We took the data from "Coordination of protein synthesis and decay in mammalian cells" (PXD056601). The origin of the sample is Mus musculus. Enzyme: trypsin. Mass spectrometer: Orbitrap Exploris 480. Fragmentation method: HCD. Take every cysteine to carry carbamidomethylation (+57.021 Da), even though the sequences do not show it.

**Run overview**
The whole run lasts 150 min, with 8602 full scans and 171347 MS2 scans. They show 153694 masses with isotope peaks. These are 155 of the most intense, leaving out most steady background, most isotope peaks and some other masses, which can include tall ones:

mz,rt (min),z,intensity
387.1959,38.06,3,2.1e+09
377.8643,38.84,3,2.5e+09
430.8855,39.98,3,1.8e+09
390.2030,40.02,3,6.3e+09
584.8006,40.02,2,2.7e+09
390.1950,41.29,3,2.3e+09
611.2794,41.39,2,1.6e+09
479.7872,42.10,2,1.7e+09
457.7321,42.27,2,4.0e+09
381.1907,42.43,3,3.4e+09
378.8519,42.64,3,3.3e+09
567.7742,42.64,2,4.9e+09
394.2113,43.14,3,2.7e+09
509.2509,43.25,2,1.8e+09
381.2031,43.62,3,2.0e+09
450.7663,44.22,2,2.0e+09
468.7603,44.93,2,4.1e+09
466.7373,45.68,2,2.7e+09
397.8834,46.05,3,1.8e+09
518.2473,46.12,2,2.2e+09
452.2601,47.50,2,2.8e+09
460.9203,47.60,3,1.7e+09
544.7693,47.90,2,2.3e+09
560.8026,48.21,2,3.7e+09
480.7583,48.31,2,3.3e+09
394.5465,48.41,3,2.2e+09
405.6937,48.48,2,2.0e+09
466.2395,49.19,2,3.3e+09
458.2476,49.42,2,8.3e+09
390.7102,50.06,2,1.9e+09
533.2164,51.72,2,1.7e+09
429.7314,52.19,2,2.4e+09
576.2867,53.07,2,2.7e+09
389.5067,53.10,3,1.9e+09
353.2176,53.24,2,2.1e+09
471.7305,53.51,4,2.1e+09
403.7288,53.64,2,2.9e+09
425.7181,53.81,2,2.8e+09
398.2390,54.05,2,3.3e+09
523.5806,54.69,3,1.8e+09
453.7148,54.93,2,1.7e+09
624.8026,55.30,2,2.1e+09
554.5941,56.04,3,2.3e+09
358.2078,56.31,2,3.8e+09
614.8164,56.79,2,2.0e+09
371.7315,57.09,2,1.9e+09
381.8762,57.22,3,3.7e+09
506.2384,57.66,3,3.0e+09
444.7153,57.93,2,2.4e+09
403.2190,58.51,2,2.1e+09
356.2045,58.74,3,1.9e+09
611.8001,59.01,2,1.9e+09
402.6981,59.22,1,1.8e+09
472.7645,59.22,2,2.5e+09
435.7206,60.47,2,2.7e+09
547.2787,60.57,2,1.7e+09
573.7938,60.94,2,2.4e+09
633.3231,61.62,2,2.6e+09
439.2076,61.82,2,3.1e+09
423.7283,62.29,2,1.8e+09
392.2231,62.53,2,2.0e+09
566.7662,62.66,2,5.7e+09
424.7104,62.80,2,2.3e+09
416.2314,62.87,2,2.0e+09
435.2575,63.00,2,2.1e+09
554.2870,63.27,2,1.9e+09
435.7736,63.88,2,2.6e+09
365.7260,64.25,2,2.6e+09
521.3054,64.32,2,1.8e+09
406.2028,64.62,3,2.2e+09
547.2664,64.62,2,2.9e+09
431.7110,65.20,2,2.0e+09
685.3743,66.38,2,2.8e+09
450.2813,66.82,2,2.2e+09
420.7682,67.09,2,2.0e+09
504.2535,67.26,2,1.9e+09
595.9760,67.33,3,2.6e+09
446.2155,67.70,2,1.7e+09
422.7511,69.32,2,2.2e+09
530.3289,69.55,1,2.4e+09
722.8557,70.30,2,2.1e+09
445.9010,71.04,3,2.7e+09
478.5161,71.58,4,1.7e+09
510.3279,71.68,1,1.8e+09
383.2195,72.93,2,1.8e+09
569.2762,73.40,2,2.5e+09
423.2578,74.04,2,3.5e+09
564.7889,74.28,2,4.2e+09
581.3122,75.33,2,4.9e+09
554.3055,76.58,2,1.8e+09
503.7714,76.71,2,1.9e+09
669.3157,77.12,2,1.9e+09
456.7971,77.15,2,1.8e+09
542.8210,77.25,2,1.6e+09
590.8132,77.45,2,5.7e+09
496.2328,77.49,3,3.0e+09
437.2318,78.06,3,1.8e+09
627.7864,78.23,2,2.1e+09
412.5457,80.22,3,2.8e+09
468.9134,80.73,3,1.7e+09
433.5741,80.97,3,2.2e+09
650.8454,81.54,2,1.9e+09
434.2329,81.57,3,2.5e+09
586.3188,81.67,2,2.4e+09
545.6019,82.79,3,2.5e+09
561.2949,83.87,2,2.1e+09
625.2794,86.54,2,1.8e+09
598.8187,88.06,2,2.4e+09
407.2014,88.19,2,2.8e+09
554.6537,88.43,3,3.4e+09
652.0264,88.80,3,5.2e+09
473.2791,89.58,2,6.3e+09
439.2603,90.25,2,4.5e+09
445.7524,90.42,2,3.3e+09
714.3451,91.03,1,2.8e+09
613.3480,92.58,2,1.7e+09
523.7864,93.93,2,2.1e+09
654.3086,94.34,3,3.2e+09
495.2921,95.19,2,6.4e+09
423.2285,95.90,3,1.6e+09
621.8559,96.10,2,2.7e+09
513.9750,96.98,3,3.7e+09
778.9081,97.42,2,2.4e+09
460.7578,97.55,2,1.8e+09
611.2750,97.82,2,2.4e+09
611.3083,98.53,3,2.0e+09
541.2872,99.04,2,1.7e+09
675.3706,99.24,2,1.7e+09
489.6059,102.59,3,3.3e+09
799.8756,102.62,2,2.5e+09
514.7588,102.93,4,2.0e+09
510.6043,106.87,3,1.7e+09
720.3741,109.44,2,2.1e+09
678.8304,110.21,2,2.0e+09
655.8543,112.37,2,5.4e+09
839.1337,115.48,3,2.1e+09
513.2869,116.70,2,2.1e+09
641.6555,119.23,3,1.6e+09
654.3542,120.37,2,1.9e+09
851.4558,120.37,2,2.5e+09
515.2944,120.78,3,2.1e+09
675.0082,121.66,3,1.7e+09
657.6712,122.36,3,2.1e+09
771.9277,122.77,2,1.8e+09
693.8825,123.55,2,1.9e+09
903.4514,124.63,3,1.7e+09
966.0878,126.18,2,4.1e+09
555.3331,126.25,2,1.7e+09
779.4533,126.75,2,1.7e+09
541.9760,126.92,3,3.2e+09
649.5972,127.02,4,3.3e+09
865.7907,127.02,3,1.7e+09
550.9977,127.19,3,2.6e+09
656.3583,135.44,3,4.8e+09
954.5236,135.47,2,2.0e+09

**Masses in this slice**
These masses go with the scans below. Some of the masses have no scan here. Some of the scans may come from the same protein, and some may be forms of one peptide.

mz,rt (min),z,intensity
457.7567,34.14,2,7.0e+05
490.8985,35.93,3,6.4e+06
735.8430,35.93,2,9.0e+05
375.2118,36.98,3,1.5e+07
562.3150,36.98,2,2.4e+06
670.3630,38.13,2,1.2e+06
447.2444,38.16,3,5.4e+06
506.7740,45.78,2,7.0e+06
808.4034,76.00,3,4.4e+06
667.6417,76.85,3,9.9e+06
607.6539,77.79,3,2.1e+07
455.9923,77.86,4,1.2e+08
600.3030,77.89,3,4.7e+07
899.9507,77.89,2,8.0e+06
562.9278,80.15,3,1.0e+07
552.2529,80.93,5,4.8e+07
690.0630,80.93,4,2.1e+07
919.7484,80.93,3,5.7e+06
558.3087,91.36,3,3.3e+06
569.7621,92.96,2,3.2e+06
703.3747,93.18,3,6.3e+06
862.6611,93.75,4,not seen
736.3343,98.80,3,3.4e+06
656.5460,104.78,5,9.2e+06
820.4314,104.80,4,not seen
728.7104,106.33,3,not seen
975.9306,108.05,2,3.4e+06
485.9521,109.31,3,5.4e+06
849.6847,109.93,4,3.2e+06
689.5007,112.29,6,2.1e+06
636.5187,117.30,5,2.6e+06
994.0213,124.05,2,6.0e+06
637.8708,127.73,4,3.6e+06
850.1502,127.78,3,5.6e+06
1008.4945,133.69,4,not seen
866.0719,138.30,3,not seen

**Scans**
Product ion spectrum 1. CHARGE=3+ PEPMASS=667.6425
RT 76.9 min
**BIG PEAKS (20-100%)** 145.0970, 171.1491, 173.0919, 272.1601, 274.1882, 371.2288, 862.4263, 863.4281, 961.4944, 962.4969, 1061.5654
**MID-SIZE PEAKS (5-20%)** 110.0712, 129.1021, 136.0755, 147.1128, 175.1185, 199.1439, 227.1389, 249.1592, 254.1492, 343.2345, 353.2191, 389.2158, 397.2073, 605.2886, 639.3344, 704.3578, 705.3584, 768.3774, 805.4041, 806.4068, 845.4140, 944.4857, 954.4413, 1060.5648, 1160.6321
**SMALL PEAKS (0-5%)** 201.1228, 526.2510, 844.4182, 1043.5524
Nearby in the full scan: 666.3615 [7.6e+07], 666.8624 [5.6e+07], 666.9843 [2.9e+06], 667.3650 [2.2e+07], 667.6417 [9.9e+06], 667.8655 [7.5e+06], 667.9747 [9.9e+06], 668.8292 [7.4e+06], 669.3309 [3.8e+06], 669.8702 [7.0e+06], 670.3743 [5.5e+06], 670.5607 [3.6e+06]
Plausible peptides:
1) LYKYDYNSGEELESYK: 90%
Source protein: Serine-threonine kinase receptor-associated protein (Strap, Q9Z1Z2)
Peaks accounted for:
ion	m/z
imm Y	136.0755
y1-H2O	129.1021
y3	397.2073
a2	249.1592
y1	147.1128
y5	639.3344
y6	768.3774
y8	954.4413
y4	526.2510
Another precursor seems to contribute: TAVVVGTVTDDVR/2 at m/z 666.36, with b2 173.0919, y1 175.1185, b3 272.1601, y2 274.1882, b4 371.2288, y3 389.2158, y5 605.2886, y6 704.3578, y7 805.4041, y8 862.4263, y9 961.4944, y10 1060.5648

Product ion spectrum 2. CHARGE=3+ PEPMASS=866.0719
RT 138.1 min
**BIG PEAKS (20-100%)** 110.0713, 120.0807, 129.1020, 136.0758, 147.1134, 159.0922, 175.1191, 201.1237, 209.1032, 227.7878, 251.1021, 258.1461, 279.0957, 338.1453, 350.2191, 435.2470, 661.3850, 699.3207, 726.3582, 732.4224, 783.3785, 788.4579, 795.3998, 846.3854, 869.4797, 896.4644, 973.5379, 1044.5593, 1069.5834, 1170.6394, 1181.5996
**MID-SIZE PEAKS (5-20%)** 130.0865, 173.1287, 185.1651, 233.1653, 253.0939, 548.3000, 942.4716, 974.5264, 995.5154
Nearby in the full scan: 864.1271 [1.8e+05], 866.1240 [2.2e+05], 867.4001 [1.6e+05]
Plausible peptides: unidentified
Several fragments fit a peptide of similar m/z: VIHDNFGIVEGLMTTVHAITATQK/3 at m/z 865.79, with y1 147.1134, b3 350.2191, y5 548.3000, y6 661.3850, b6 726.3582, y7 732.4224, b7 783.3785, y8 869.4797, b8 896.4644, b11 1181.5996

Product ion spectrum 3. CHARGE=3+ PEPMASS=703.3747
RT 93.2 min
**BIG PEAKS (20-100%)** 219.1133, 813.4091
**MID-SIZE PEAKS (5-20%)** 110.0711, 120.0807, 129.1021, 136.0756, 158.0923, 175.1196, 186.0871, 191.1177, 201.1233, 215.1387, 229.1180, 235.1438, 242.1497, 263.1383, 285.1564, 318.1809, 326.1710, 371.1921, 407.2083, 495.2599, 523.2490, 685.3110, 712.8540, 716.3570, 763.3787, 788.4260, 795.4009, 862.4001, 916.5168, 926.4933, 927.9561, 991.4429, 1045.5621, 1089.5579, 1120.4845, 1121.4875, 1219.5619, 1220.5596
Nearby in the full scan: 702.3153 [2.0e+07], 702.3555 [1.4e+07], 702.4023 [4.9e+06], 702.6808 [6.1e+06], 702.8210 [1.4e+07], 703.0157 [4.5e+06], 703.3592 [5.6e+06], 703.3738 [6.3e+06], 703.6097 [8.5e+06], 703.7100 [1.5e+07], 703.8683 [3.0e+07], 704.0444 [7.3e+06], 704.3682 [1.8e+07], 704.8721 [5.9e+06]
Plausible peptides:
1) VPEVTCIPTATSLVSHPATK: 60%
Source protein: Zinc fingers and homeoboxes protein 3 (Zhx3, Q8C0Q2), if the peptide is right
Peaks accounted for:
ion	m/z
y1-H2O	129.1021
imm H	110.0711
b3	326.1710
Another precursor seems to contribute: FAVYLPPQAESGK/2 at m/z 703.87, with b2 219.1133, b3 318.1809, y7 716.3570, y8 813.4091, y9 926.4933, y10 1089.5579

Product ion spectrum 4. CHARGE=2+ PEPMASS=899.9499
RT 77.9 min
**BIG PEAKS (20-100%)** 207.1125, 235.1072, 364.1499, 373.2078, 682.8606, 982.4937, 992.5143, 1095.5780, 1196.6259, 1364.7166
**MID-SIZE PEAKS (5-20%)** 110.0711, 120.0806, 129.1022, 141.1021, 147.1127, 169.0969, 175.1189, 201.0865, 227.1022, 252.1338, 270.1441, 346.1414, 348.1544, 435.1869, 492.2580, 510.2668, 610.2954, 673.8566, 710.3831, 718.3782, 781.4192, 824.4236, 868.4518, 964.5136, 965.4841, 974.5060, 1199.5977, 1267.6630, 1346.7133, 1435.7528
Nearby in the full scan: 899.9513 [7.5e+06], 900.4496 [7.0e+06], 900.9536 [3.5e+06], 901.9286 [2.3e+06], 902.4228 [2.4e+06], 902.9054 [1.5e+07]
Plausible peptides:
1) SFEAPATINSASLHPEK: 99%
Source protein: Serine-threonine kinase receptor-associated protein (Strap, Q9Z1Z2)
Peaks accounted for:
ion	m/z
y13	1364.7166
a2	207.1125
b2	235.1072
b3	364.1499
y3	373.2078
y9	982.4937
y13^2	682.8606
y11	1196.6259
y10	1095.5780
y4	510.2668
y8	868.4518
internal-PAT	270.1441
y12	1267.6630
internal-AP	169.0969
b4	435.1869
y6	710.3831
y13-H2O^2	673.8566
y4-H2O	492.2580
internal-PAT-H2O	252.1338
y14^2	718.3782
internal-AP-CO	141.1021
y7	781.4192
y14	1435.7528
imm H	110.0711
y13-H2O	1346.7133
internal-EA	201.0865
imm F	120.0806
y1-H2O	129.1022
y1	147.1127
internal-PE	227.1022
internal-FEA	348.1544
b3-H2O	346.1414

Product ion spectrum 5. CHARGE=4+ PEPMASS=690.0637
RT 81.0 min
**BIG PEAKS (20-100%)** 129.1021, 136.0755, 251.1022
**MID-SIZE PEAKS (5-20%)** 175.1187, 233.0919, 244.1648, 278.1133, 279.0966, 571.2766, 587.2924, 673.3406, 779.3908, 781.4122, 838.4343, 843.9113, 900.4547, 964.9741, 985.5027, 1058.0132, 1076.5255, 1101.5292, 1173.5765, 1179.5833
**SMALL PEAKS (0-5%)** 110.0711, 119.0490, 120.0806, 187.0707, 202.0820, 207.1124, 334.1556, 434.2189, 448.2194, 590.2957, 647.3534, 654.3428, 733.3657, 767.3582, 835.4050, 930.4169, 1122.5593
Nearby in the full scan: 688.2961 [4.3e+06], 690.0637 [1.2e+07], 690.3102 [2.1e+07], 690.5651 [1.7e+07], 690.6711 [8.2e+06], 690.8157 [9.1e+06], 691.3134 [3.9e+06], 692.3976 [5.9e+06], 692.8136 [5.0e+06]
Plausible peptides:
1) YDYNSGEELESYKGHFGPIHCVR: 99%
Source protein: Serine-threonine kinase receptor-associated protein (Strap, Q9Z1Z2)
Peaks accounted for:
ion	m/z
imm Y	136.0755
a2	251.1022
y7	838.4343
b2	279.0966
y8	985.5027
y13^2	779.3908
y14^2	843.9113
y15^2	900.4547
y10	1179.5833
y6	781.4122
y4	571.2766
y16^2	964.9741
y19^2	1101.5292
y1	175.1187
y18^2	1058.0132
internal-YN	278.1133
y11^2	654.3428
y3	434.2189
y9	1122.5593
y10^2	590.2957
internal-GE	187.0707
y14-NH3^2	835.4050
imm H	110.0711
internal-NS	202.0820
imm F	120.0806

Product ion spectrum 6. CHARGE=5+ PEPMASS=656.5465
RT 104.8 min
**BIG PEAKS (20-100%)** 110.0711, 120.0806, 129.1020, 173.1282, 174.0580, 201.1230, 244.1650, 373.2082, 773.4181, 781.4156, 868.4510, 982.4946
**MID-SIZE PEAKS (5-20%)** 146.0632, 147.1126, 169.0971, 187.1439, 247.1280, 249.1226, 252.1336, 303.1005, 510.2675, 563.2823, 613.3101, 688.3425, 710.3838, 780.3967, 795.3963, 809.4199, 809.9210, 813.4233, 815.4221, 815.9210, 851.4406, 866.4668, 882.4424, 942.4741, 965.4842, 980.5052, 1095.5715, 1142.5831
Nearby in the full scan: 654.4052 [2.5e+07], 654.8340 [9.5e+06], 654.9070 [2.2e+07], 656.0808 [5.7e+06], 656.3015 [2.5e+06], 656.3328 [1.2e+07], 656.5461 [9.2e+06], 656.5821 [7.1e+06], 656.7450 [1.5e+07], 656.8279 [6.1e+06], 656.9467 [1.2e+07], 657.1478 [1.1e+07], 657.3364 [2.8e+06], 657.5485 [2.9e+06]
Compared with scan 4, the neutral mass is about 1479.81 Da heavier. Recurring here: that scan's y1, y3, y4, y6, y7, y8, y9 and y10.
Plausible peptides:
1) SIAFHSAVSLEPIKSFEAPATINSASLHPEK: 90%
Source protein: Serine-threonine kinase receptor-associated protein (Strap, Q9Z1Z2)
Peaks accounted for:
ion	m/z
a2	173.1282
a3	244.1650
y9	982.4946
y3	373.2082
y1-H2O	129.1020
imm F	120.0806
imm H	110.0711
b2	201.1230
y7	781.4156
y8	868.4510
y6	710.3838
b8	813.4233
y1	147.1126
b11	1142.5831
b9-H2O	882.4424
y4	510.2675
internal-AP	169.0971
y10	1095.5715

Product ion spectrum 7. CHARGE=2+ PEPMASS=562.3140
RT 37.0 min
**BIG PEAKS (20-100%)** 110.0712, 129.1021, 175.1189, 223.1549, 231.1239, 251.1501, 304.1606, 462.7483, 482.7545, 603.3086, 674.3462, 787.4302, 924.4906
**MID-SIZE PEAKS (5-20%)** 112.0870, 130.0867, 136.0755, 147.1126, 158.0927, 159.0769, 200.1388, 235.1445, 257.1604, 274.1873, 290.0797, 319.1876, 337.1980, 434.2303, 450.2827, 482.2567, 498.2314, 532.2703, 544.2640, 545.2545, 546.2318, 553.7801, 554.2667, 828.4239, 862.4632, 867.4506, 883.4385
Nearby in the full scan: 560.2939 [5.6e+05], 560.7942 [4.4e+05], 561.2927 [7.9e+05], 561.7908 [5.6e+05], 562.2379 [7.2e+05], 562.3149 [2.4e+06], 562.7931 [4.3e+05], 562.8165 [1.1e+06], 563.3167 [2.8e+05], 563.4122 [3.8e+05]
Plausible peptides:
1) AKHLAAVEER: 99%
Source protein: SWI/SNF complex subunit SMARCC2 (Smarcc2, Q6PDG5) (or a close relative)
Peaks accounted for:
ion	m/z
y6	674.3462
y7	787.4302
imm H	110.0712
y8^2	462.7483
y1	175.1189
y2	304.1606
y8	924.4906
internal-HL	251.1501
y5	603.3086
internal-HL-CO	223.1549
b3-H2O	319.1876
b2	200.1388
y4	532.2703
b4	450.2827
b3	337.1980
imm R-NH3	112.0870
y1-NH3	158.0927

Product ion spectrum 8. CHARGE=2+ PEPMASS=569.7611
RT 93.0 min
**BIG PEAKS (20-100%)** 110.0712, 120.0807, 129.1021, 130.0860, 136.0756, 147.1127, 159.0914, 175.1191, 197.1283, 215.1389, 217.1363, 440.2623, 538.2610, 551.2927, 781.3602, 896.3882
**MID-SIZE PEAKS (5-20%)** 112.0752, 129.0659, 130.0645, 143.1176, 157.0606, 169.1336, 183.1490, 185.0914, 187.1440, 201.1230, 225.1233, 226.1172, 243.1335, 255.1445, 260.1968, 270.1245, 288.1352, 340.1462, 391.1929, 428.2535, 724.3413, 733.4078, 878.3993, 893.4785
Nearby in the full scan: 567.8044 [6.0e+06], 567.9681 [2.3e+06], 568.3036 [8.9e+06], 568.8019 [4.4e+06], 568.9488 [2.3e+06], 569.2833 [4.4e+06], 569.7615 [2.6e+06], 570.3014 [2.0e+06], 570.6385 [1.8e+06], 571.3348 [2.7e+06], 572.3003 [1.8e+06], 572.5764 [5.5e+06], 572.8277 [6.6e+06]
Plausible peptides:
1) EIDGWFSER: 99%
Source protein: Zinc fingers and homeoboxes protein 3 (Zhx3, Q8C0Q2)
Peaks accounted for:
ion	m/z
imm F	120.0807
a2	215.1389
y4	538.2610
y7	896.3882
y1	175.1191
y6	781.3602
imm W	159.0914
y3	391.1929
y5	724.3413
b2	243.1335
b2-H2O	225.1233
b3-H2O	340.1462

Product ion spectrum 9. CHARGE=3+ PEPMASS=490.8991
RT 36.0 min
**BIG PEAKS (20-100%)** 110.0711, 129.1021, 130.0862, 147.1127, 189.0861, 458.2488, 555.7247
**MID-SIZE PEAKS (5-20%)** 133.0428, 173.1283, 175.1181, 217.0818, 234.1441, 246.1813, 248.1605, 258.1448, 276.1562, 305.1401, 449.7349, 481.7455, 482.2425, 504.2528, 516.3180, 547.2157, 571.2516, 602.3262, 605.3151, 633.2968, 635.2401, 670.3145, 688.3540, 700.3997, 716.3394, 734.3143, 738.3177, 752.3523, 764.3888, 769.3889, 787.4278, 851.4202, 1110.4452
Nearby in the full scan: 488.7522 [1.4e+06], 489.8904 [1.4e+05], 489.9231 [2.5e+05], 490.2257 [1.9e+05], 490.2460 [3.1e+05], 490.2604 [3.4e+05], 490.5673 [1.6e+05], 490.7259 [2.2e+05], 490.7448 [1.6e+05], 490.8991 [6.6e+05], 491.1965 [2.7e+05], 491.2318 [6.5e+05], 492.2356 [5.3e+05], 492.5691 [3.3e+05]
Plausible peptides:
1) GHREEEQEDLTK: 99%
Source protein: SWI/SNF complex subunit SMARCC2 (Smarcc2, Q6PDG5)
Peaks accounted for:
ion	m/z
y1-H2O	129.1021
y1	147.1127
y1-NH3	130.0862
imm H	110.0711
b9^2	555.7247
y6-NH3	716.3394
y2	248.1605
b9-NH3^2	547.2157
b5^2	305.1401
b6	738.3177
b9	1110.4452
y5	605.3151

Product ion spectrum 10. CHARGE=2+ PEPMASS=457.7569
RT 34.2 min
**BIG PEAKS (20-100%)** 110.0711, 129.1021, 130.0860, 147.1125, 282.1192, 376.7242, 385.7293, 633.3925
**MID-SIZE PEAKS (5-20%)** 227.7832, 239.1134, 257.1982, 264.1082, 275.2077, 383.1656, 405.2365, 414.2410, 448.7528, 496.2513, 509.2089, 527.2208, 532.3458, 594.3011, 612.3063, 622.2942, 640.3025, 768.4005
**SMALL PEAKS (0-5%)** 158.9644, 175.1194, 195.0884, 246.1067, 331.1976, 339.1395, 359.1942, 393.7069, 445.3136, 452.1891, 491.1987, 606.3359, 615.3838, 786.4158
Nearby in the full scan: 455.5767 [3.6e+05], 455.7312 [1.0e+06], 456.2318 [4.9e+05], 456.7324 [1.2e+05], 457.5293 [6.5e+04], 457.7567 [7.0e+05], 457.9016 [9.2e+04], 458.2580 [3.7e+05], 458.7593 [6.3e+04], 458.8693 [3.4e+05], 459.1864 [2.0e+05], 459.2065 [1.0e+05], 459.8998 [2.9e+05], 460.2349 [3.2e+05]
Plausible peptides:
1) SGHTSGIKK: 99%
Source protein: Serine-threonine kinase receptor-associated protein (Strap, Q9Z1Z2)
Peaks accounted for:
ion	m/z
y1-H2O	129.1021
imm H	110.0711
y1	147.1125
y1-NH3	130.0860
y6	633.3925
b3	282.1192
y7^2	385.7293
y7-H2O^2	376.7242
b6	527.2208
y2	275.2077
precursor-H2O^2	448.7528
b6-H2O	509.2089
b7	640.3025
b4	383.1656
a7	612.3063
y5	532.3458
b7-H2O	622.2942
b3-H2O	264.1082
internal-HT	239.1134
y8^2	414.2410
y2-H2O	257.1982
b8	768.4005
y8-H2O^2	405.2365
internal-GH	195.0884
b5-H2O	452.1891
y6-H2O	615.3838
internal-TSGI	359.1942
internal-TSG	246.1067
y4	445.3136

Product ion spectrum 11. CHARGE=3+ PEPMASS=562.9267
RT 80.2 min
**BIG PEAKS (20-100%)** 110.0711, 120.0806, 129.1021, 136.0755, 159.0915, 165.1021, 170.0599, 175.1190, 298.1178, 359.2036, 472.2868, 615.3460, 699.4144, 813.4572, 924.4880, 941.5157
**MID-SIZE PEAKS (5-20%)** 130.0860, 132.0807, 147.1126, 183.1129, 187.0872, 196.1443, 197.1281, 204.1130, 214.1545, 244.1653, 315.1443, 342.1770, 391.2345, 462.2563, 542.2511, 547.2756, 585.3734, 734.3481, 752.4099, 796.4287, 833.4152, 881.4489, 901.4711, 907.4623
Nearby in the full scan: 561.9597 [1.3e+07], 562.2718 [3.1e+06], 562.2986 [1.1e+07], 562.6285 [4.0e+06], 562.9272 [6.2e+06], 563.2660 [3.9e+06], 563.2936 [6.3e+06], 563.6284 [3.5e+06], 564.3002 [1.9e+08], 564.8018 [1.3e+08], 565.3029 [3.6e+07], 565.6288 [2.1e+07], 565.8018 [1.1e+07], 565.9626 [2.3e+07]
Plausible peptides:
1) FCPSGAWEHPETLR: 90%
Source protein: General transcription factor 3C polypeptide 2 (Gtf3c2, Q8BL74)
Peaks accounted for:
ion	m/z
imm W	159.0915
imm F	120.0806
y1	175.1190
imm H	110.0711
y5	615.3460
internal-GAW	315.1443
y6	752.4099
y7	881.4489

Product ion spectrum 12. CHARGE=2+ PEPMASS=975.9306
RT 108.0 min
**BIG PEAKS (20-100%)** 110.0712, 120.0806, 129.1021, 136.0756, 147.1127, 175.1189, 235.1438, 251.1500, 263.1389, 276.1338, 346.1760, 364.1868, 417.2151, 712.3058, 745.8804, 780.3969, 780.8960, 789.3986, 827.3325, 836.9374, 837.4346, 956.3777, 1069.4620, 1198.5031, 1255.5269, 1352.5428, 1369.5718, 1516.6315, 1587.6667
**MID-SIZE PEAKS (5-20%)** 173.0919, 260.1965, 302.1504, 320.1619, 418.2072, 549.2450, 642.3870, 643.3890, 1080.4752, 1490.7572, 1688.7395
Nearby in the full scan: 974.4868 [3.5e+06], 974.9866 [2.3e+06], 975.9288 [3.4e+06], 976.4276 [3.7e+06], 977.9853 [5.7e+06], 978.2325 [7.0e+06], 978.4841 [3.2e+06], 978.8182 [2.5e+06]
Plausible peptides:
1) YVTAFNGELEDYMNER: 99%
Source protein: DNA repair protein XRCC1 (Xrcc1, Q60596)
Peaks accounted for:
ion	m/z
imm Y	136.0756
a2	235.1438
y11	1369.5718
y10	1255.5269
y5	712.3058
y8	1069.4620
imm F	120.0806
b2	263.1389
y12	1516.6315
y7	956.3777
y6	827.3325
y1	175.1189
b3-H2O	346.1760
b3	364.1868
b4-H2O	417.2151
y11-NH3	1352.5428
y13	1587.6667
y9	1198.5031
y4	549.2450
internal-TAF-H2O	302.1504
internal-TAF	320.1619
y3	418.2072
internal-TA	173.0919

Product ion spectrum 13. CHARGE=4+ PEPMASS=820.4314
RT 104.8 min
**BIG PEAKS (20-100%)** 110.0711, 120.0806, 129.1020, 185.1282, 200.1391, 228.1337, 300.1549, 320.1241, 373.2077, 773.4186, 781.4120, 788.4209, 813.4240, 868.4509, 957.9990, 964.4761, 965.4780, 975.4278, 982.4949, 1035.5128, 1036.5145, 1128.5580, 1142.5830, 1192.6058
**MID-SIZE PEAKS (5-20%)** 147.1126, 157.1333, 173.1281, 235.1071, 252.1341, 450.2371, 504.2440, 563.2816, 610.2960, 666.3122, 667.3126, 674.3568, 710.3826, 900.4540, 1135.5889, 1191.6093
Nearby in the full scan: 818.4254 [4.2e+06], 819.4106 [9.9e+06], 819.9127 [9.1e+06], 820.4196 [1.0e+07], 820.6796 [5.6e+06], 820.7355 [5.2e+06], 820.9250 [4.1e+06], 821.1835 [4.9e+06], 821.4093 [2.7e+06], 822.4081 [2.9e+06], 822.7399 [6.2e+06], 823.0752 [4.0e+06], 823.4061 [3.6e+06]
The same neutral mass as scan 6, in a different charge state and at about the same time. The peaks in common include scan 6's b8, b11, y1, y3, y6, y7, y8 and y9.
Plausible peptides:
1) SIAFHSAVSLEPIKSFEAPATINSASLHPEK: 90%
Source protein: Serine-threonine kinase receptor-associated protein (Strap, Q9Z1Z2)
Peaks accounted for:
ion	m/z
y9-H2O	964.4761
y9	982.4949
b11	1142.5830
y3	373.2077
imm H	110.0711
y1-H2O	129.1020
y8	868.4509
imm F	120.0806
b8	813.4240
y7	781.4120
internal-IN-CO	200.1391
internal-IN	228.1337
b18^2	957.9990
y1	147.1126
b9	900.4540
a2	173.1281
internal-SF	235.1071
y6	710.3826
Another precursor seems to contribute: LADFGVAGQLTDTMAK/2 at m/z 819.41, with b2 185.1282, b3 300.1549, y4 450.2371, b5 504.2440, y6 666.3122, y10 1035.5128, y12 1191.6093

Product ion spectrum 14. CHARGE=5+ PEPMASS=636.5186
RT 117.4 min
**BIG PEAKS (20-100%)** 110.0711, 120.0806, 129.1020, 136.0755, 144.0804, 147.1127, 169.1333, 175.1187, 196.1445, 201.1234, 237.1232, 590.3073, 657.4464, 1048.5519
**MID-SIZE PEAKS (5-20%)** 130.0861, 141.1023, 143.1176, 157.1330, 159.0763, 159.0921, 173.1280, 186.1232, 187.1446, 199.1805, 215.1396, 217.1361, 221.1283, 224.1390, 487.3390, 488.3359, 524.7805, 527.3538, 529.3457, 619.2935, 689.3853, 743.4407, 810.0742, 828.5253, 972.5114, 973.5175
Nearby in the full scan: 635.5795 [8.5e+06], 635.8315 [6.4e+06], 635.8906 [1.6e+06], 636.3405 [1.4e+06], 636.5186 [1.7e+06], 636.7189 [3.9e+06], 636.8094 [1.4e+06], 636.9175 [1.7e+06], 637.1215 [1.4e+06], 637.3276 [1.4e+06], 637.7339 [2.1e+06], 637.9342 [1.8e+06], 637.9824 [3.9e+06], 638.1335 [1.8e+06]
Plausible peptides:
1) TYTETINHHYLLFQDTDLSSFHNLLR: 60%
Source protein: General transcription factor 3C polypeptide 2 (Gtf3c2, Q8BL74), if the peptide is right
Peaks accounted for:
ion	m/z
imm F	120.0806
imm Y	136.0755
imm H	110.0711
y1	175.1187
a2	237.1232
y8	973.5175

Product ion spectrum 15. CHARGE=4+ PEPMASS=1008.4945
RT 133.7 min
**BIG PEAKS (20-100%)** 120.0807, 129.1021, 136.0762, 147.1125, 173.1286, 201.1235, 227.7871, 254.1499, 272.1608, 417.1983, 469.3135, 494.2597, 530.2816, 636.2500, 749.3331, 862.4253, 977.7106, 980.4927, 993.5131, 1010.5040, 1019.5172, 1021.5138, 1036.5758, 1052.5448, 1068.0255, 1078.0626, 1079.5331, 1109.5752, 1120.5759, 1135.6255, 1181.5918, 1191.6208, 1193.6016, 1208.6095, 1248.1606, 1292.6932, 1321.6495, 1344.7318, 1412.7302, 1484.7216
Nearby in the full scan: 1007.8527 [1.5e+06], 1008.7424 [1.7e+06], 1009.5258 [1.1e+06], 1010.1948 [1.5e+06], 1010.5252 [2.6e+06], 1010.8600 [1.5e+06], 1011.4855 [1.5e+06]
Plausible peptides:
1) LVEWHQLDVSSFLDQVTGFLGEHGQLDGLSSS[+79.9663]PPKK: 40%
2) LVEWHQLDVSSFLDQVTGFLGEHGQLDGLS[+79.9663]SSPPKK: 10%
3) LVEWHQLDVSSFLDQVTGFLGEHGQLDGLSS[+79.9663]SPPKK: 10%
Source protein: UBX domain-containing protein 7 (Ubxn7, Q6P5G6), if the peptide is right
Peaks accounted for (best match):
ion	m/z
imm F	120.0807
y4	469.3135
y20^2	1068.0255
y1-H2O	129.1021
b9	1120.5759
b18-NH3^2	1019.5172
b8	1021.5138
y11	1208.6095
y9	980.4927
y1	147.1125
y22^2	1181.5918

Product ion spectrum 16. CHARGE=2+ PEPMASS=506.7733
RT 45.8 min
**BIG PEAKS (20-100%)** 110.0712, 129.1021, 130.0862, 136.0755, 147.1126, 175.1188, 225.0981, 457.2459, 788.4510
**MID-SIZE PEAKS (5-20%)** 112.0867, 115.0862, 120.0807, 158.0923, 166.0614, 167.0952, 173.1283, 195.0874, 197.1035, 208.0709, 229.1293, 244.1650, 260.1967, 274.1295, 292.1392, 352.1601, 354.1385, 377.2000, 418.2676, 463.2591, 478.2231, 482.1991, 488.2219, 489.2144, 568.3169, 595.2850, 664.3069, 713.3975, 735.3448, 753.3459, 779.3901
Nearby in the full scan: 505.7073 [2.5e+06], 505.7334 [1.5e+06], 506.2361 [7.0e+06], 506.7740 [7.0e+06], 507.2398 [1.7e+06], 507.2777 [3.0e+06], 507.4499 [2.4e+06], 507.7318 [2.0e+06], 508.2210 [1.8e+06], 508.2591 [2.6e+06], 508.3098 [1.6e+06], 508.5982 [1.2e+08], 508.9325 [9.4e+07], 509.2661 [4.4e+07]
Plausible peptides:
1) SHEQLSALK: 99%
Source protein: Zinc fingers and homeoboxes protein 3 (Zhx3, Q8C0Q2)
Peaks accounted for:
ion	m/z
imm H	110.0712
y1-H2O	129.1021
b2	225.0981
y1	147.1126
y1-NH3	130.0862
y7	788.4510
b3	354.1385
y8^2	463.2591
b7-H2O	735.3448
a2	197.1035
b4	482.1991
y2	260.1967
b5	595.2850
b6-H2O	664.3069
y4	418.2676
b7	753.3459

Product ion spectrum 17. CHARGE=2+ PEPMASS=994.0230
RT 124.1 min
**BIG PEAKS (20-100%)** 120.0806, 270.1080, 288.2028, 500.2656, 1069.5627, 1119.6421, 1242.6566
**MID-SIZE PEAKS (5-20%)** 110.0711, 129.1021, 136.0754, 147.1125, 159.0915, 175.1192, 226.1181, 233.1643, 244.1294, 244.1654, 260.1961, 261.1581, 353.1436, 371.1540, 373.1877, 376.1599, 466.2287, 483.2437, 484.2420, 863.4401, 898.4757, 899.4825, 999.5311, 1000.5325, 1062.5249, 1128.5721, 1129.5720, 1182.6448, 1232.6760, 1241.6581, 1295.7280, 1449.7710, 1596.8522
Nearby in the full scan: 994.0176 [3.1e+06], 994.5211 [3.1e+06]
Plausible peptides:
1) AATFFGCIGIDKFGEILK: 90%
Source protein: Adenosine kinase (Adk, P55264)
Peaks accounted for:
ion	m/z
imm F	120.0806
y10	1119.6421
y1-H2O	129.1021
b3	244.1294
y13	1449.7710
b3-H2O	226.1181
y1	147.1125
b4-H2O	373.1877
y2	260.1961
y14	1596.8522

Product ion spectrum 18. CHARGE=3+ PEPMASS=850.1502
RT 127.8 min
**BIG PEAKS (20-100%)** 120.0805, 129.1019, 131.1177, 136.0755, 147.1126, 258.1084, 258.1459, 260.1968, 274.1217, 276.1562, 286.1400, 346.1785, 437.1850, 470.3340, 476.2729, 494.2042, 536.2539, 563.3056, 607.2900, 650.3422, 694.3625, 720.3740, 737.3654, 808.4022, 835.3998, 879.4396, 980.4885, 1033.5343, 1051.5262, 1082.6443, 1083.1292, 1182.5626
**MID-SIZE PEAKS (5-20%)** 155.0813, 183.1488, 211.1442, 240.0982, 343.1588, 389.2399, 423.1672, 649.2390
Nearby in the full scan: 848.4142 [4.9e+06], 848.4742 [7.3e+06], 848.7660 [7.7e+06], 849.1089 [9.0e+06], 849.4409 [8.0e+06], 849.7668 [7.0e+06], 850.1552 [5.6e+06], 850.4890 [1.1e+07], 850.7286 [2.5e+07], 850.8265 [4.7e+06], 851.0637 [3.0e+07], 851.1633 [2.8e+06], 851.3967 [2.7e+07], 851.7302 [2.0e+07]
Plausible peptides:
1) GDLVGGLDIVKELKDNGELLPILK: 60%
Source protein: Glutaredoxin-3 (Glrx3, Q9CQM9), if the peptide is right
Peaks accounted for:
ion	m/z
y4	470.3340
b3	286.1400
y1	147.1126
y1-H2O	129.1019
y2	260.1968
a3	258.1459
Another precursor seems to contribute: LCYVALDFEQEMATAASSSSLEK/3 at m/z 850.73, with b2 274.1217, y2 276.1562, y3 389.2399, b3 437.1850, y4 476.2729, b4 536.2539, y5 563.3056, b5 607.2900, b6 720.3740, y7 737.3654, y8 808.4022, b7 835.3998, y9 879.4396, y10 980.4885, y11 1051.5262, y12 1182.5626

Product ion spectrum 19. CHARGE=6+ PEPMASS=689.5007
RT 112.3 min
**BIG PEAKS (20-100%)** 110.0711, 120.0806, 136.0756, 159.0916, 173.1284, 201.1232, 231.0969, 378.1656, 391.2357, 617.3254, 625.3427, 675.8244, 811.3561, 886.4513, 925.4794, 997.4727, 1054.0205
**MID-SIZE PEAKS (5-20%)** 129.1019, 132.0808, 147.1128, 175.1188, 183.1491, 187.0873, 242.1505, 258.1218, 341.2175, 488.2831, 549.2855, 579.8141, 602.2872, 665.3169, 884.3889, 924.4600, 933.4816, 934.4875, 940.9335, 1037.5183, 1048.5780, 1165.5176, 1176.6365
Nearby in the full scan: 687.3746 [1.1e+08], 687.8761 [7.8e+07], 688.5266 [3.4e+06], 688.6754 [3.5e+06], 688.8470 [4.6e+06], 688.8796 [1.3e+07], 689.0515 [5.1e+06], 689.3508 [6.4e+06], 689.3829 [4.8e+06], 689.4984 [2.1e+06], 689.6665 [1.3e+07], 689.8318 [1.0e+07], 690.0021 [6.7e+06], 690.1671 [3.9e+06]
Plausible peptides:
1) NPDLHEDNVTEQTHHIIIPSYAAWFDYNSVHAIER: 90%
Source protein: SWI/SNF complex subunit SMARCC2 (Smarcc2, Q6PDG5)
Peaks accounted for:
ion	m/z
imm Y	136.0756
imm W	159.0916
imm F	120.0806
y11^2	675.8244
internal-VT-CO	173.1284
b18^2	1054.0205
y5	625.3427
b17^2	997.4727
imm H	110.0711
internal-TE	231.0969
internal-VT	201.1232
y8	925.4794
b16^2	940.9335
b15^2	884.3889
y10^2	602.2872
y4	488.2831
y1	175.1188
b17^3	665.3169
internal-AW	258.1218

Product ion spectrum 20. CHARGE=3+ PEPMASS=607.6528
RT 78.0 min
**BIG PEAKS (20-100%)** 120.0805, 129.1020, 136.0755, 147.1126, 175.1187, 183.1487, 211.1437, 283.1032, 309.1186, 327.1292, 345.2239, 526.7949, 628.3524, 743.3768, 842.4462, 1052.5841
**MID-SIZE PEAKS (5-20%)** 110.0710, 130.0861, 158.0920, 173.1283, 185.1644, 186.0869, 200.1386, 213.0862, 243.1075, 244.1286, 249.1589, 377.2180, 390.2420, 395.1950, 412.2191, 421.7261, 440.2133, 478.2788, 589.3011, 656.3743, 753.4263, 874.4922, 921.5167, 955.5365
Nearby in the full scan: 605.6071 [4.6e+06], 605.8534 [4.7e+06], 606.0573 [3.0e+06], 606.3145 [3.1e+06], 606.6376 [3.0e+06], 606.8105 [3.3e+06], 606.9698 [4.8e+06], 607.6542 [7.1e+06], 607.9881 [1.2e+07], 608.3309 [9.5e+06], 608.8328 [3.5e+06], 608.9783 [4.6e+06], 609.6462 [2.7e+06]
Plausible peptides:
1) SHDGDKFIPAPPSSPLR: 90%
Source protein: CCR4-NOT transcription complex subunit 10 (Cnot10, Q8BH15)
Peaks accounted for:
ion	m/z
imm F	120.0805
y1	175.1187
y7^2	377.2180
imm H	110.0710
y6	656.3743
y7	753.4263
y9	921.5167
y1-NH3	158.0920

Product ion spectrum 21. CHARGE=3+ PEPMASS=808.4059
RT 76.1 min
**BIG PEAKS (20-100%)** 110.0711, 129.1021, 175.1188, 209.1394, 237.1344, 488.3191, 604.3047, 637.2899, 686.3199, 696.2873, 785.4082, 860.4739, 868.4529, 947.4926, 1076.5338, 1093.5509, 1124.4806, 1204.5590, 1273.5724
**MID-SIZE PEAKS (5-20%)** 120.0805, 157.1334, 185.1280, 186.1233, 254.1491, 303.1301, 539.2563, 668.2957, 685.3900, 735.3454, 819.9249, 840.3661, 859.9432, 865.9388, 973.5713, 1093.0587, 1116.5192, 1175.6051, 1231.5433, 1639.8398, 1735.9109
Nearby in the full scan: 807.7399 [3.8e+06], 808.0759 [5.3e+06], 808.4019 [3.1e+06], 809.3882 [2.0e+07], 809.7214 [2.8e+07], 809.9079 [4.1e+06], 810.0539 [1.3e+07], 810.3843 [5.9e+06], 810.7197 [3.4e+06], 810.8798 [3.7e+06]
Plausible peptides:
1) HVSSGAFPPSTNEHLKEDLSLR selected as M+2: 90%
Source protein: Glutaredoxin-3 (Glrx3, Q9CQM9)
Peaks accounted for:
ion	m/z
a2	209.1394
y15^2	868.4529
imm H	110.0711
b2	237.1344
y1	175.1188
y7	860.4739
y4	488.3191
b7	686.3199
y15-NH3^2	859.9432
imm F	120.0805
b6	539.2563
internal-STN	303.1301
y8	973.5713
y15	1735.9109
y14^2	819.9249

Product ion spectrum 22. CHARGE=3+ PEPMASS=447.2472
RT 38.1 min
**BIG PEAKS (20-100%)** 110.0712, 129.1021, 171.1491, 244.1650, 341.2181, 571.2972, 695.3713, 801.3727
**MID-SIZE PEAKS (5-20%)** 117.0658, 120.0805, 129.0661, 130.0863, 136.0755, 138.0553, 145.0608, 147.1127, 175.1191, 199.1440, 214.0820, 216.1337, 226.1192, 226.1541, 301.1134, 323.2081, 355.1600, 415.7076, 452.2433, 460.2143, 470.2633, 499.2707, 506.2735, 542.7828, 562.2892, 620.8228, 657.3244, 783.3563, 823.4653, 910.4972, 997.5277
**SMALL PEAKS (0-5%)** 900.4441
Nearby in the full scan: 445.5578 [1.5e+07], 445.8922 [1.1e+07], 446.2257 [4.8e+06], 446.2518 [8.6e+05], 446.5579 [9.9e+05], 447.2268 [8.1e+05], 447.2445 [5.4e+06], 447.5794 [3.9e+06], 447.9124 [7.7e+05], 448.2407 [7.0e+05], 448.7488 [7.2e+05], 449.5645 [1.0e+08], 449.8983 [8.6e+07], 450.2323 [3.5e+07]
Plausible peptides:
1) VVGSSSKPQEPPK: 99%
Source protein: DNA repair protein XRCC1 (Xrcc1, Q60596)
Peaks accounted for:
ion	m/z
a2	171.1491
y1-H2O	129.1021
y3	341.2181
y6	695.3713
y11^2	571.2972
y2	244.1650
b2	199.1440
y1	147.1127
internal-SK	216.1337
y1-NH3	130.0863
internal-PQE	355.1600
internal-GS	145.0608
y9^2	499.2707
y8	910.4972
internal-PQ	226.1192
y10^2	542.7828
y2-H2O	226.1541
y11-H2O^2	562.2892
y9	997.5277
y4	470.2633
y3-H2O	323.2081
y7	823.4653
internal-GS-CO	117.0658

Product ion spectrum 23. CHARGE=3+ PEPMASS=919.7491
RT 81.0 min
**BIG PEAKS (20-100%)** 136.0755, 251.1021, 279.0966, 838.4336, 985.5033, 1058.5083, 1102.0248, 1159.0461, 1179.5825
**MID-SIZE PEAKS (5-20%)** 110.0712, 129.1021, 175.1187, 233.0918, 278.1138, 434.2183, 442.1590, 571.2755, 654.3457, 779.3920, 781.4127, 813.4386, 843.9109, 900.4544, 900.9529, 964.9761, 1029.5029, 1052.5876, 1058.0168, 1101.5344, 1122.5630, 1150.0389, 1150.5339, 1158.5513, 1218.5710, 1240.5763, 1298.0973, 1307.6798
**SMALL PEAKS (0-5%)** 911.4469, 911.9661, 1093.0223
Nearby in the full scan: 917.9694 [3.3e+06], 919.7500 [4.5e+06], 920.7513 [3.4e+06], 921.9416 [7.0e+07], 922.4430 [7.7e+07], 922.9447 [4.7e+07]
Same neutral mass as scan 5, at another charge and at about the same time. Recurring here: scan 5's y10, y11^2, y13^2, y14^2, y15^2, y16^2, y18^2 and y19^2.
Plausible peptides:
1) YDYNSGEELESYKGHFGPIHCVR: 99%
Source protein: Serine-threonine kinase receptor-associated protein (Strap, Q9Z1Z2)
Peaks accounted for:
ion	m/z
imm Y	136.0755
b2	279.0966
y7	838.4336
y10	1179.5825
y20^2 M+1	1159.0461
a2	251.1021
y8	985.5033
y19^2	1101.5344
y18^2	1058.0168
y20^2	1158.5513
y15^2 M+1	900.9529
y20-NH3^2 M+1	1150.5339
y6	781.4127
y4	571.2755
y13^2	779.3920
y1	175.1187
y16^2	964.9761
y15^2	900.4544
y9	1122.5630
internal-YN	278.1138
y14^2	843.9109
y17^2	1029.5029
y20-NH3^2	1150.0389
imm H	110.0712
y3	434.2183
y11	1307.6798
y11^2	654.3457
b3	442.1590
y19-NH3^2	1093.0223

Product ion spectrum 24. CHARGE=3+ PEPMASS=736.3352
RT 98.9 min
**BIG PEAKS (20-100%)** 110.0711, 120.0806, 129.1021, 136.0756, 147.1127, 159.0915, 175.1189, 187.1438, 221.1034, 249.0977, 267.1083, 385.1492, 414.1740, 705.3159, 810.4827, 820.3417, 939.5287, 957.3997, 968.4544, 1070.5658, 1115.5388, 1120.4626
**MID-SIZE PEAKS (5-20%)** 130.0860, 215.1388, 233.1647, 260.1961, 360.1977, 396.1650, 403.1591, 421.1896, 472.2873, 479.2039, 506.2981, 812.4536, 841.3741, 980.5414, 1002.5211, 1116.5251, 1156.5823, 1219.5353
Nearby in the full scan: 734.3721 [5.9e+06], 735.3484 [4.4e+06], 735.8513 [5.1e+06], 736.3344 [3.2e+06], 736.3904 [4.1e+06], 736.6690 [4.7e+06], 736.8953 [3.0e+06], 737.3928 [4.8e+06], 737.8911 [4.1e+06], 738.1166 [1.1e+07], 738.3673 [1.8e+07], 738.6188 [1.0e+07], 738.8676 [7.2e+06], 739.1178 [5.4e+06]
Plausible peptides:
1) EHFIFWQVYHDSEEGQR: 99%
Source protein: UBX domain-containing protein 7 (Ubxn7, Q6P5G6)
Peaks accounted for:
ion	m/z
imm H	110.0711
imm W	159.0915
b2	267.1083
b2-H2O	249.0977
imm F	120.0806
y9	1120.4626
y1	175.1189
y8	957.3997
b3	414.1740
y7	820.3417
y6	705.3159
imm Y	136.0756
y10	1219.5353
b3-H2O	396.1650
y8^2	479.2039
y3	360.1977

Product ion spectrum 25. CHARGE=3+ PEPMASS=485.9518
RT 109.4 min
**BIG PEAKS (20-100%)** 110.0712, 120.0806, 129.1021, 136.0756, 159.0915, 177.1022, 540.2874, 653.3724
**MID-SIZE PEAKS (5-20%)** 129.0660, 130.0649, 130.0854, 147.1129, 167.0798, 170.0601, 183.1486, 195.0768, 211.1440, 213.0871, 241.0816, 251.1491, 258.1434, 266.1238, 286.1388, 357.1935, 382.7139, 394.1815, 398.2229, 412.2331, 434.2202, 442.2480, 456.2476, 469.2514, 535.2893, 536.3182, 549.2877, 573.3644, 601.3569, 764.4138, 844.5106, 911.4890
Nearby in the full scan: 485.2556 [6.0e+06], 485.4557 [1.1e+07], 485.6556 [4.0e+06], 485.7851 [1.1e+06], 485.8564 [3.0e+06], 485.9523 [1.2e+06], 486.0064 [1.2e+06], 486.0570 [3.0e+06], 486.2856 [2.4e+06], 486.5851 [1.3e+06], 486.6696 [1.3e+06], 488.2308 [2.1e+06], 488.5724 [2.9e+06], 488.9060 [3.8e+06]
Plausible peptides:
1) GDLVGGLDIVKELK: 90%
Source protein: Glutaredoxin-3 (Glrx3, Q9CQM9)
Peaks accounted for:
ion	m/z
y1-H2O	129.1021
a3	258.1434
y1	147.1129
y10^2	536.3182
b3	286.1388
y7	844.5106
y1-NH3	130.0854
Another precursor seems to contribute: EEGFPIRPHYFWPLLAGHQK/5 at m/z 485.25, with y3 412.2331, y4 469.2514, y5 540.2874, y6 653.3724

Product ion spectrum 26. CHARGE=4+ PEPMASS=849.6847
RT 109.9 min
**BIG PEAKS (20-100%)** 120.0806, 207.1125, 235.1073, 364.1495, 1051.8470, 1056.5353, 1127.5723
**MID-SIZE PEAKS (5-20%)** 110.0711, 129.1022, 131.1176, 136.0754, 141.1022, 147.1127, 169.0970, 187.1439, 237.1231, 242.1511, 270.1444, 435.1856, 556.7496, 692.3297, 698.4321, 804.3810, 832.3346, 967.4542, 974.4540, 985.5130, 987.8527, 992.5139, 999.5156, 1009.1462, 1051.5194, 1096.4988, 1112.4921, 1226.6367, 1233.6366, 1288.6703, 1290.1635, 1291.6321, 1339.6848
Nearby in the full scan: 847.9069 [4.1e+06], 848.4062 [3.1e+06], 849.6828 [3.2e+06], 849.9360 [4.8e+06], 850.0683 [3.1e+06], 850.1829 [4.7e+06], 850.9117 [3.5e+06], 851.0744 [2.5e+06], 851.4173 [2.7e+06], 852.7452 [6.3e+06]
Compared with scan 4, this peptide measures about 1596.82 Da heavier. The peaks in common include scan 4's b2, b3, b4 and y1.
Plausible peptides:
1) SFEAPATINSASLHPEKEFLVAGGEDFKLYK: 90%
Source protein: Serine-threonine kinase receptor-associated protein (Strap, Q9Z1Z2)
Peaks accounted for:
ion	m/z
a2	207.1125
b2	235.1073
b3	364.1495
imm F	120.0806
y10	1127.5723
y9	1056.5353
internal-PAT	270.1444
internal-AP	169.0970
y1-H2O	129.1022
y11	1226.6367
internal-AP-CO	141.1022
imm Y	136.0754
y23^2	1290.1635
imm H	110.0711
y1	147.1127
y17^2	985.5130
b4	435.1856
y8	999.5156
y27^3	987.8527
y5	698.4321

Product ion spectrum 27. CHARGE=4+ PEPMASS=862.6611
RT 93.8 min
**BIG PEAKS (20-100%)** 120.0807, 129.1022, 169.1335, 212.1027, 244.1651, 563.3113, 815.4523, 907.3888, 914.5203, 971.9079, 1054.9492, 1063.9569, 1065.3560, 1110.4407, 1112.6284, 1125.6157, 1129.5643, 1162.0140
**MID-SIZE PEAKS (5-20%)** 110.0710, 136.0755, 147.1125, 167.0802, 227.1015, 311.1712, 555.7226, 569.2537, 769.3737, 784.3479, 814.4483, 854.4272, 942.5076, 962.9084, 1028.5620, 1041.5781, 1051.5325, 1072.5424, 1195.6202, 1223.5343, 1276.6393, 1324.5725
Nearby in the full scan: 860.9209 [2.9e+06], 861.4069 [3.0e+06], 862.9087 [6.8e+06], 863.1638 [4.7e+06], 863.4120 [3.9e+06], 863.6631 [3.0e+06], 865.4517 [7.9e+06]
Against scan 9, the neutral mass is about 1976.94 Da heavier. Recurring here: scan 9's b9, b9^2 and y1.
Plausible peptides:
1) GHREEEQEDLTKDMDEPSPVPNVEEVTLPK: 90%
Source protein: SWI/SNF complex subunit SMARCC2 (Smarcc2, Q6PDG5)
Peaks accounted for:
ion	m/z
y10	1125.6157
y10^2	563.3113
b16^2	971.9079
b18-H2O^2	1054.9492
y2	244.1651
b18^2	1063.9569
internal-PN	212.1027
y7	815.4523
b15^2	907.3888
y1-H2O	129.1022
b9	1110.4407
b20^2	1162.0140
y8	914.5203
internal-VPN	311.1712
y9	1028.5620
imm H	110.0710
b10	1223.5343
b11	1324.5725
b16-H2O^2	962.9084
b9^2	555.7226
internal-PNVEE	569.2537
y1	147.1125
internal-EP	227.1015
b13^2	784.3479
Another precursor seems to contribute: DM[+15.9949]HGDSEYNIMFGPDICGPGTKK/3 at m/z 862.37, with b9 1065.3560, y10 1072.5424, y11 1129.5643, y12 1276.6393

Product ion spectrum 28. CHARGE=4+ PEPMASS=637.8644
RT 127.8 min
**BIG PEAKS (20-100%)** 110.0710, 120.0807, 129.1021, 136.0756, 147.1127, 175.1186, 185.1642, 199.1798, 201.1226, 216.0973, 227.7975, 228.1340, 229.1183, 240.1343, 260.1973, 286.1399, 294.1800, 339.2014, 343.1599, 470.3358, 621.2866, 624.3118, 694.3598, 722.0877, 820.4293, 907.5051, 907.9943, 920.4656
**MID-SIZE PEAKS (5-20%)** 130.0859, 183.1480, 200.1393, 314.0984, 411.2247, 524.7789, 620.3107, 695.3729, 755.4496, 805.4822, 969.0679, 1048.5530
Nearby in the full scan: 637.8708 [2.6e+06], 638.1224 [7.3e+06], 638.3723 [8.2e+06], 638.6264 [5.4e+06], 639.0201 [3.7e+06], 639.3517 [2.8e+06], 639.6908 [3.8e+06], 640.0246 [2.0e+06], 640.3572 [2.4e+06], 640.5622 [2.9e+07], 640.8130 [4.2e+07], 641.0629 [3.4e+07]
Plausible peptides:
1) GDLVGGLDIVKELKDNGELLPILK: 90%
Source protein: Glutaredoxin-3 (Glrx3, Q9CQM9)
Peaks accounted for:
ion	m/z
y1-H2O	129.1021
b3	286.1399
y4	470.3358
y1	147.1127
y20^3	722.0877
internal-GGL	228.1340
internal-GGLD	343.1599
y2	260.1973
y14^2	805.4822
y17^2	969.0679
y1-NH3	130.0859

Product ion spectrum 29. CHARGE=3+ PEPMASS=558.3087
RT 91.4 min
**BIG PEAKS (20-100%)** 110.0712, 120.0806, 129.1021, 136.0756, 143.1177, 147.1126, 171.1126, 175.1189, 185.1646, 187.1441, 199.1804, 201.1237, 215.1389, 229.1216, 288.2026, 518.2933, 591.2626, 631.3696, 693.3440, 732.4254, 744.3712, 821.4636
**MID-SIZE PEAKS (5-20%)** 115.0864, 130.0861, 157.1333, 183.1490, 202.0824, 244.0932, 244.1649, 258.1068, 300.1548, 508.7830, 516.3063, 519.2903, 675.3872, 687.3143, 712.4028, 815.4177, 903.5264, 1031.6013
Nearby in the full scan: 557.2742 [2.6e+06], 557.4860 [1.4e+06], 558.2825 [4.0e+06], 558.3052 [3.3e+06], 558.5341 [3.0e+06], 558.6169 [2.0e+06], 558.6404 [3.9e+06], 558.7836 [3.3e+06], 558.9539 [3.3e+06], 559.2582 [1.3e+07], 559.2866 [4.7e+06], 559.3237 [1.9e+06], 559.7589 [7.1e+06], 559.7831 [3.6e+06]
Plausible peptides:
1) DLAVENPIKYQGLGR: 90%
Source protein: Mitochondrial chaperone BCS1 (Bcs1l, Q9CZP5)
Peaks accounted for:
ion	m/z
a2	201.1237
imm Y	136.0756
y1	175.1189
b2	229.1216
y7	821.4636
y9	1031.6013
b3	300.1548
y9^2	516.3063

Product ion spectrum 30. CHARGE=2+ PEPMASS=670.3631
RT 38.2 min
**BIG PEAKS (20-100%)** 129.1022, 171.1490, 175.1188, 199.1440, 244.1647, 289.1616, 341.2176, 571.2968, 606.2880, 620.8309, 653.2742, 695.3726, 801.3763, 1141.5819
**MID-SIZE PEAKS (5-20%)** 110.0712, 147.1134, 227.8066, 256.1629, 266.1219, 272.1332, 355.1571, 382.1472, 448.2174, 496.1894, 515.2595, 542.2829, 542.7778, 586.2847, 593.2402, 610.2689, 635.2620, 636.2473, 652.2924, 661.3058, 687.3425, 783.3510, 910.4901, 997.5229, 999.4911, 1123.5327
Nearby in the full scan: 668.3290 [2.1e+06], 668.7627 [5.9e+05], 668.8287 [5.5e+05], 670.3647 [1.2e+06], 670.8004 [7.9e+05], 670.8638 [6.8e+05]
The same neutral mass as scan 22, at another charge and at about the same time. Shared peaks include scan 22's y1, y2, y3, y6, y8, y9, y10^2 and y11^2.
Plausible peptides:
1) VVGSSSKPQEPPK: 99%
Source protein: DNA repair protein XRCC1 (Xrcc1, Q60596)
Peaks accounted for:
ion	m/z
a2	171.1490
y3	341.2176
y11	1141.5819
y6	695.3726
y1-H2O	129.1022
y11^2	571.2968
y12^2	620.8309
y2	244.1647
b2	199.1440
y9	997.5229
y1	147.1134
y8	910.4901
b10	999.4911
y10^2	542.7778
b3	256.1629

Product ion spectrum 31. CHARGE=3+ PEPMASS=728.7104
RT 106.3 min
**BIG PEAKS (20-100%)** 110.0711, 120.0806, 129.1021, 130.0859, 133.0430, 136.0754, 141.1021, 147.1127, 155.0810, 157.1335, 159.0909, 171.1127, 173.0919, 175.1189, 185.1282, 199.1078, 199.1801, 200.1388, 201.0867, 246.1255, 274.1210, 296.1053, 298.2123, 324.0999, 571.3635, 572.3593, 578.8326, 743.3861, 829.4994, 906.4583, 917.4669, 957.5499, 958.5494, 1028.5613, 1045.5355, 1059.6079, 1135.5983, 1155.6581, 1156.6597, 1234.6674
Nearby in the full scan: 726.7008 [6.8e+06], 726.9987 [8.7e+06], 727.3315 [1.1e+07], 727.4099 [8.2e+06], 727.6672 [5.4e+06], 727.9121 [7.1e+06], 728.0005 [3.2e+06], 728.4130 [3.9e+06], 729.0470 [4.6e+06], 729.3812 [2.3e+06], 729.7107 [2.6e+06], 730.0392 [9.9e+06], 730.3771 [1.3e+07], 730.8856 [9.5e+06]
Plausible peptides:
1) AELCYLTVVTKYPEEQLK: 90%
Source protein: Zinc fingers and homeoboxes protein 3 (Zhx3, Q8C0Q2)
Peaks accounted for:
ion	m/z
y1-H2O	129.1021
imm Y	136.0754
b2	201.0867
y6	743.3861
a2	173.0919
y7	906.4583
y1	147.1127
y9	1135.5983
imm C(cam)	133.0430
y1-NH3	130.0859
y10	1234.6674

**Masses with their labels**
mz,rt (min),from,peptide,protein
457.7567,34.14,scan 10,SGHTSGIKK,Strap
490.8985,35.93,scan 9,GHREEEQEDLTK,Smarcc2
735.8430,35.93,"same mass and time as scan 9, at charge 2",GHREEEQEDLTK,Smarcc2
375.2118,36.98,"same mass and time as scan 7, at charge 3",AKHLAAVEER,Smarcc2 (or a close relative)
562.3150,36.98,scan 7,AKHLAAVEER,Smarcc2 (or a close relative)
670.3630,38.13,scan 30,VVGSSSKPQEPPK,Xrcc1
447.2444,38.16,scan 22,VVGSSSKPQEPPK,Xrcc1
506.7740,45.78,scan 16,SHEQLSALK,Zhx3
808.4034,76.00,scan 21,HVSSGAFPPSTNEHLKEDLSLR selected as M+2,Glrx3
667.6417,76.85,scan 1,LYKYDYNSGEELESYK,Strap
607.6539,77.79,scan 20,SHDGDKFIPAPPSSPLR,Cnot10
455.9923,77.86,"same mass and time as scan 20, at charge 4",SHDGDKFIPAPPSSPLR,Cnot10
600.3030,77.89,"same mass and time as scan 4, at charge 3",SFEAPATINSASLHPEK,Strap
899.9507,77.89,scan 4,SFEAPATINSASLHPEK,Strap
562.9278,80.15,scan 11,FCPSGAWEHPETLR,Gtf3c2
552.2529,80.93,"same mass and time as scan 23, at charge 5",YDYNSGEELESYKGHFGPIHCVR,Strap
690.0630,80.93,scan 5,YDYNSGEELESYKGHFGPIHCVR,Strap
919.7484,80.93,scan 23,YDYNSGEELESYKGHFGPIHCVR,Strap
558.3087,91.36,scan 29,DLAVENPIKYQGLGR,Bcs1l
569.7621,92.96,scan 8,EIDGWFSER,Zhx3
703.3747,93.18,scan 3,VPEVTCIPTATSLVSHPATK (uncertain),"Zhx3, if the peptide is right"
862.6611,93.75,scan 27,GHREEEQEDLTKDMDEPSPVPNVEEVTLPK,Smarcc2
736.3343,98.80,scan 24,EHFIFWQVYHDSEEGQR,Ubxn7
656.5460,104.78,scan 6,SIAFHSAVSLEPIKSFEAPATINSASLHPEK,Strap
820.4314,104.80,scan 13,SIAFHSAVSLEPIKSFEAPATINSASLHPEK,Strap
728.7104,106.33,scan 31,AELCYLTVVTKYPEEQLK,Zhx3
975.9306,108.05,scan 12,YVTAFNGELEDYMNER,Xrcc1
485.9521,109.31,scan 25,GDLVGGLDIVKELK,Glrx3
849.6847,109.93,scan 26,SFEAPATINSASLHPEKEFLVAGGEDFKLYK,Strap
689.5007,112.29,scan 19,NPDLHEDNVTEQTHHIIIPSYAAWFDYNSVHAIER,Smarcc2
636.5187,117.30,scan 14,TYTETINHHYLLFQDTDLSSFHNLLR (uncertain),"Gtf3c2, if the peptide is right"
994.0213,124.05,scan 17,AATFFGCIGIDKFGEILK,Adk
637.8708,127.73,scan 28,GDLVGGLDIVKELKDNGELLPILK,Glrx3
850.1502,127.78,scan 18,GDLVGGLDIVKELKDNGELLPILK (uncertain),"Glrx3, if the peptide is right"
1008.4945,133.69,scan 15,LVEWHQLDVSSFLDQVTGFLGEHGQLDGLSSS[+79.9663]PPKK (only a guess),"Ubxn7, if the peptide is right"
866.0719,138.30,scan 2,unknown,-

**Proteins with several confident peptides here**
- Scans 1, 4, 5, 6, 10, 13, 23 and 26: 6 peptides of Serine-threonine kinase receptor-associated protein (Strap, Q9Z1Z2). These scans cover residues 140-148 and 205-272 of its 350 residues.
- Scans 7, 9, 19 and 27: 4 peptides of SWI/SNF complex subunit SMARCC2 (Smarcc2, Q6PDG5). These scans cover residues 330-359, 409-443 and 873-882 of its 1213 residues. 1 of the peptides could also come from a close relative.
- Scans 8, 16 and 31: 3 peptides of Zinc fingers and homeoboxes protein 3 (Zhx3, Q8C0Q2). These scans cover residues 328-345, 497-505 and 650-658 of its 951 residues. Scan 3 may belong here too.
- Scans 12, 22 and 30: 2 peptides of DNA repair protein XRCC1 (Xrcc1, Q60596). These scans cover residues 233-245 and 563-578 of its 631 residues.
- Scans 21, 25 and 28: 3 peptides of Glutaredoxin-3 (Glrx3, Q9CQM9). These scans cover residues 117-138 and 311-334 of its 337 residues. Scan 18 may belong here too.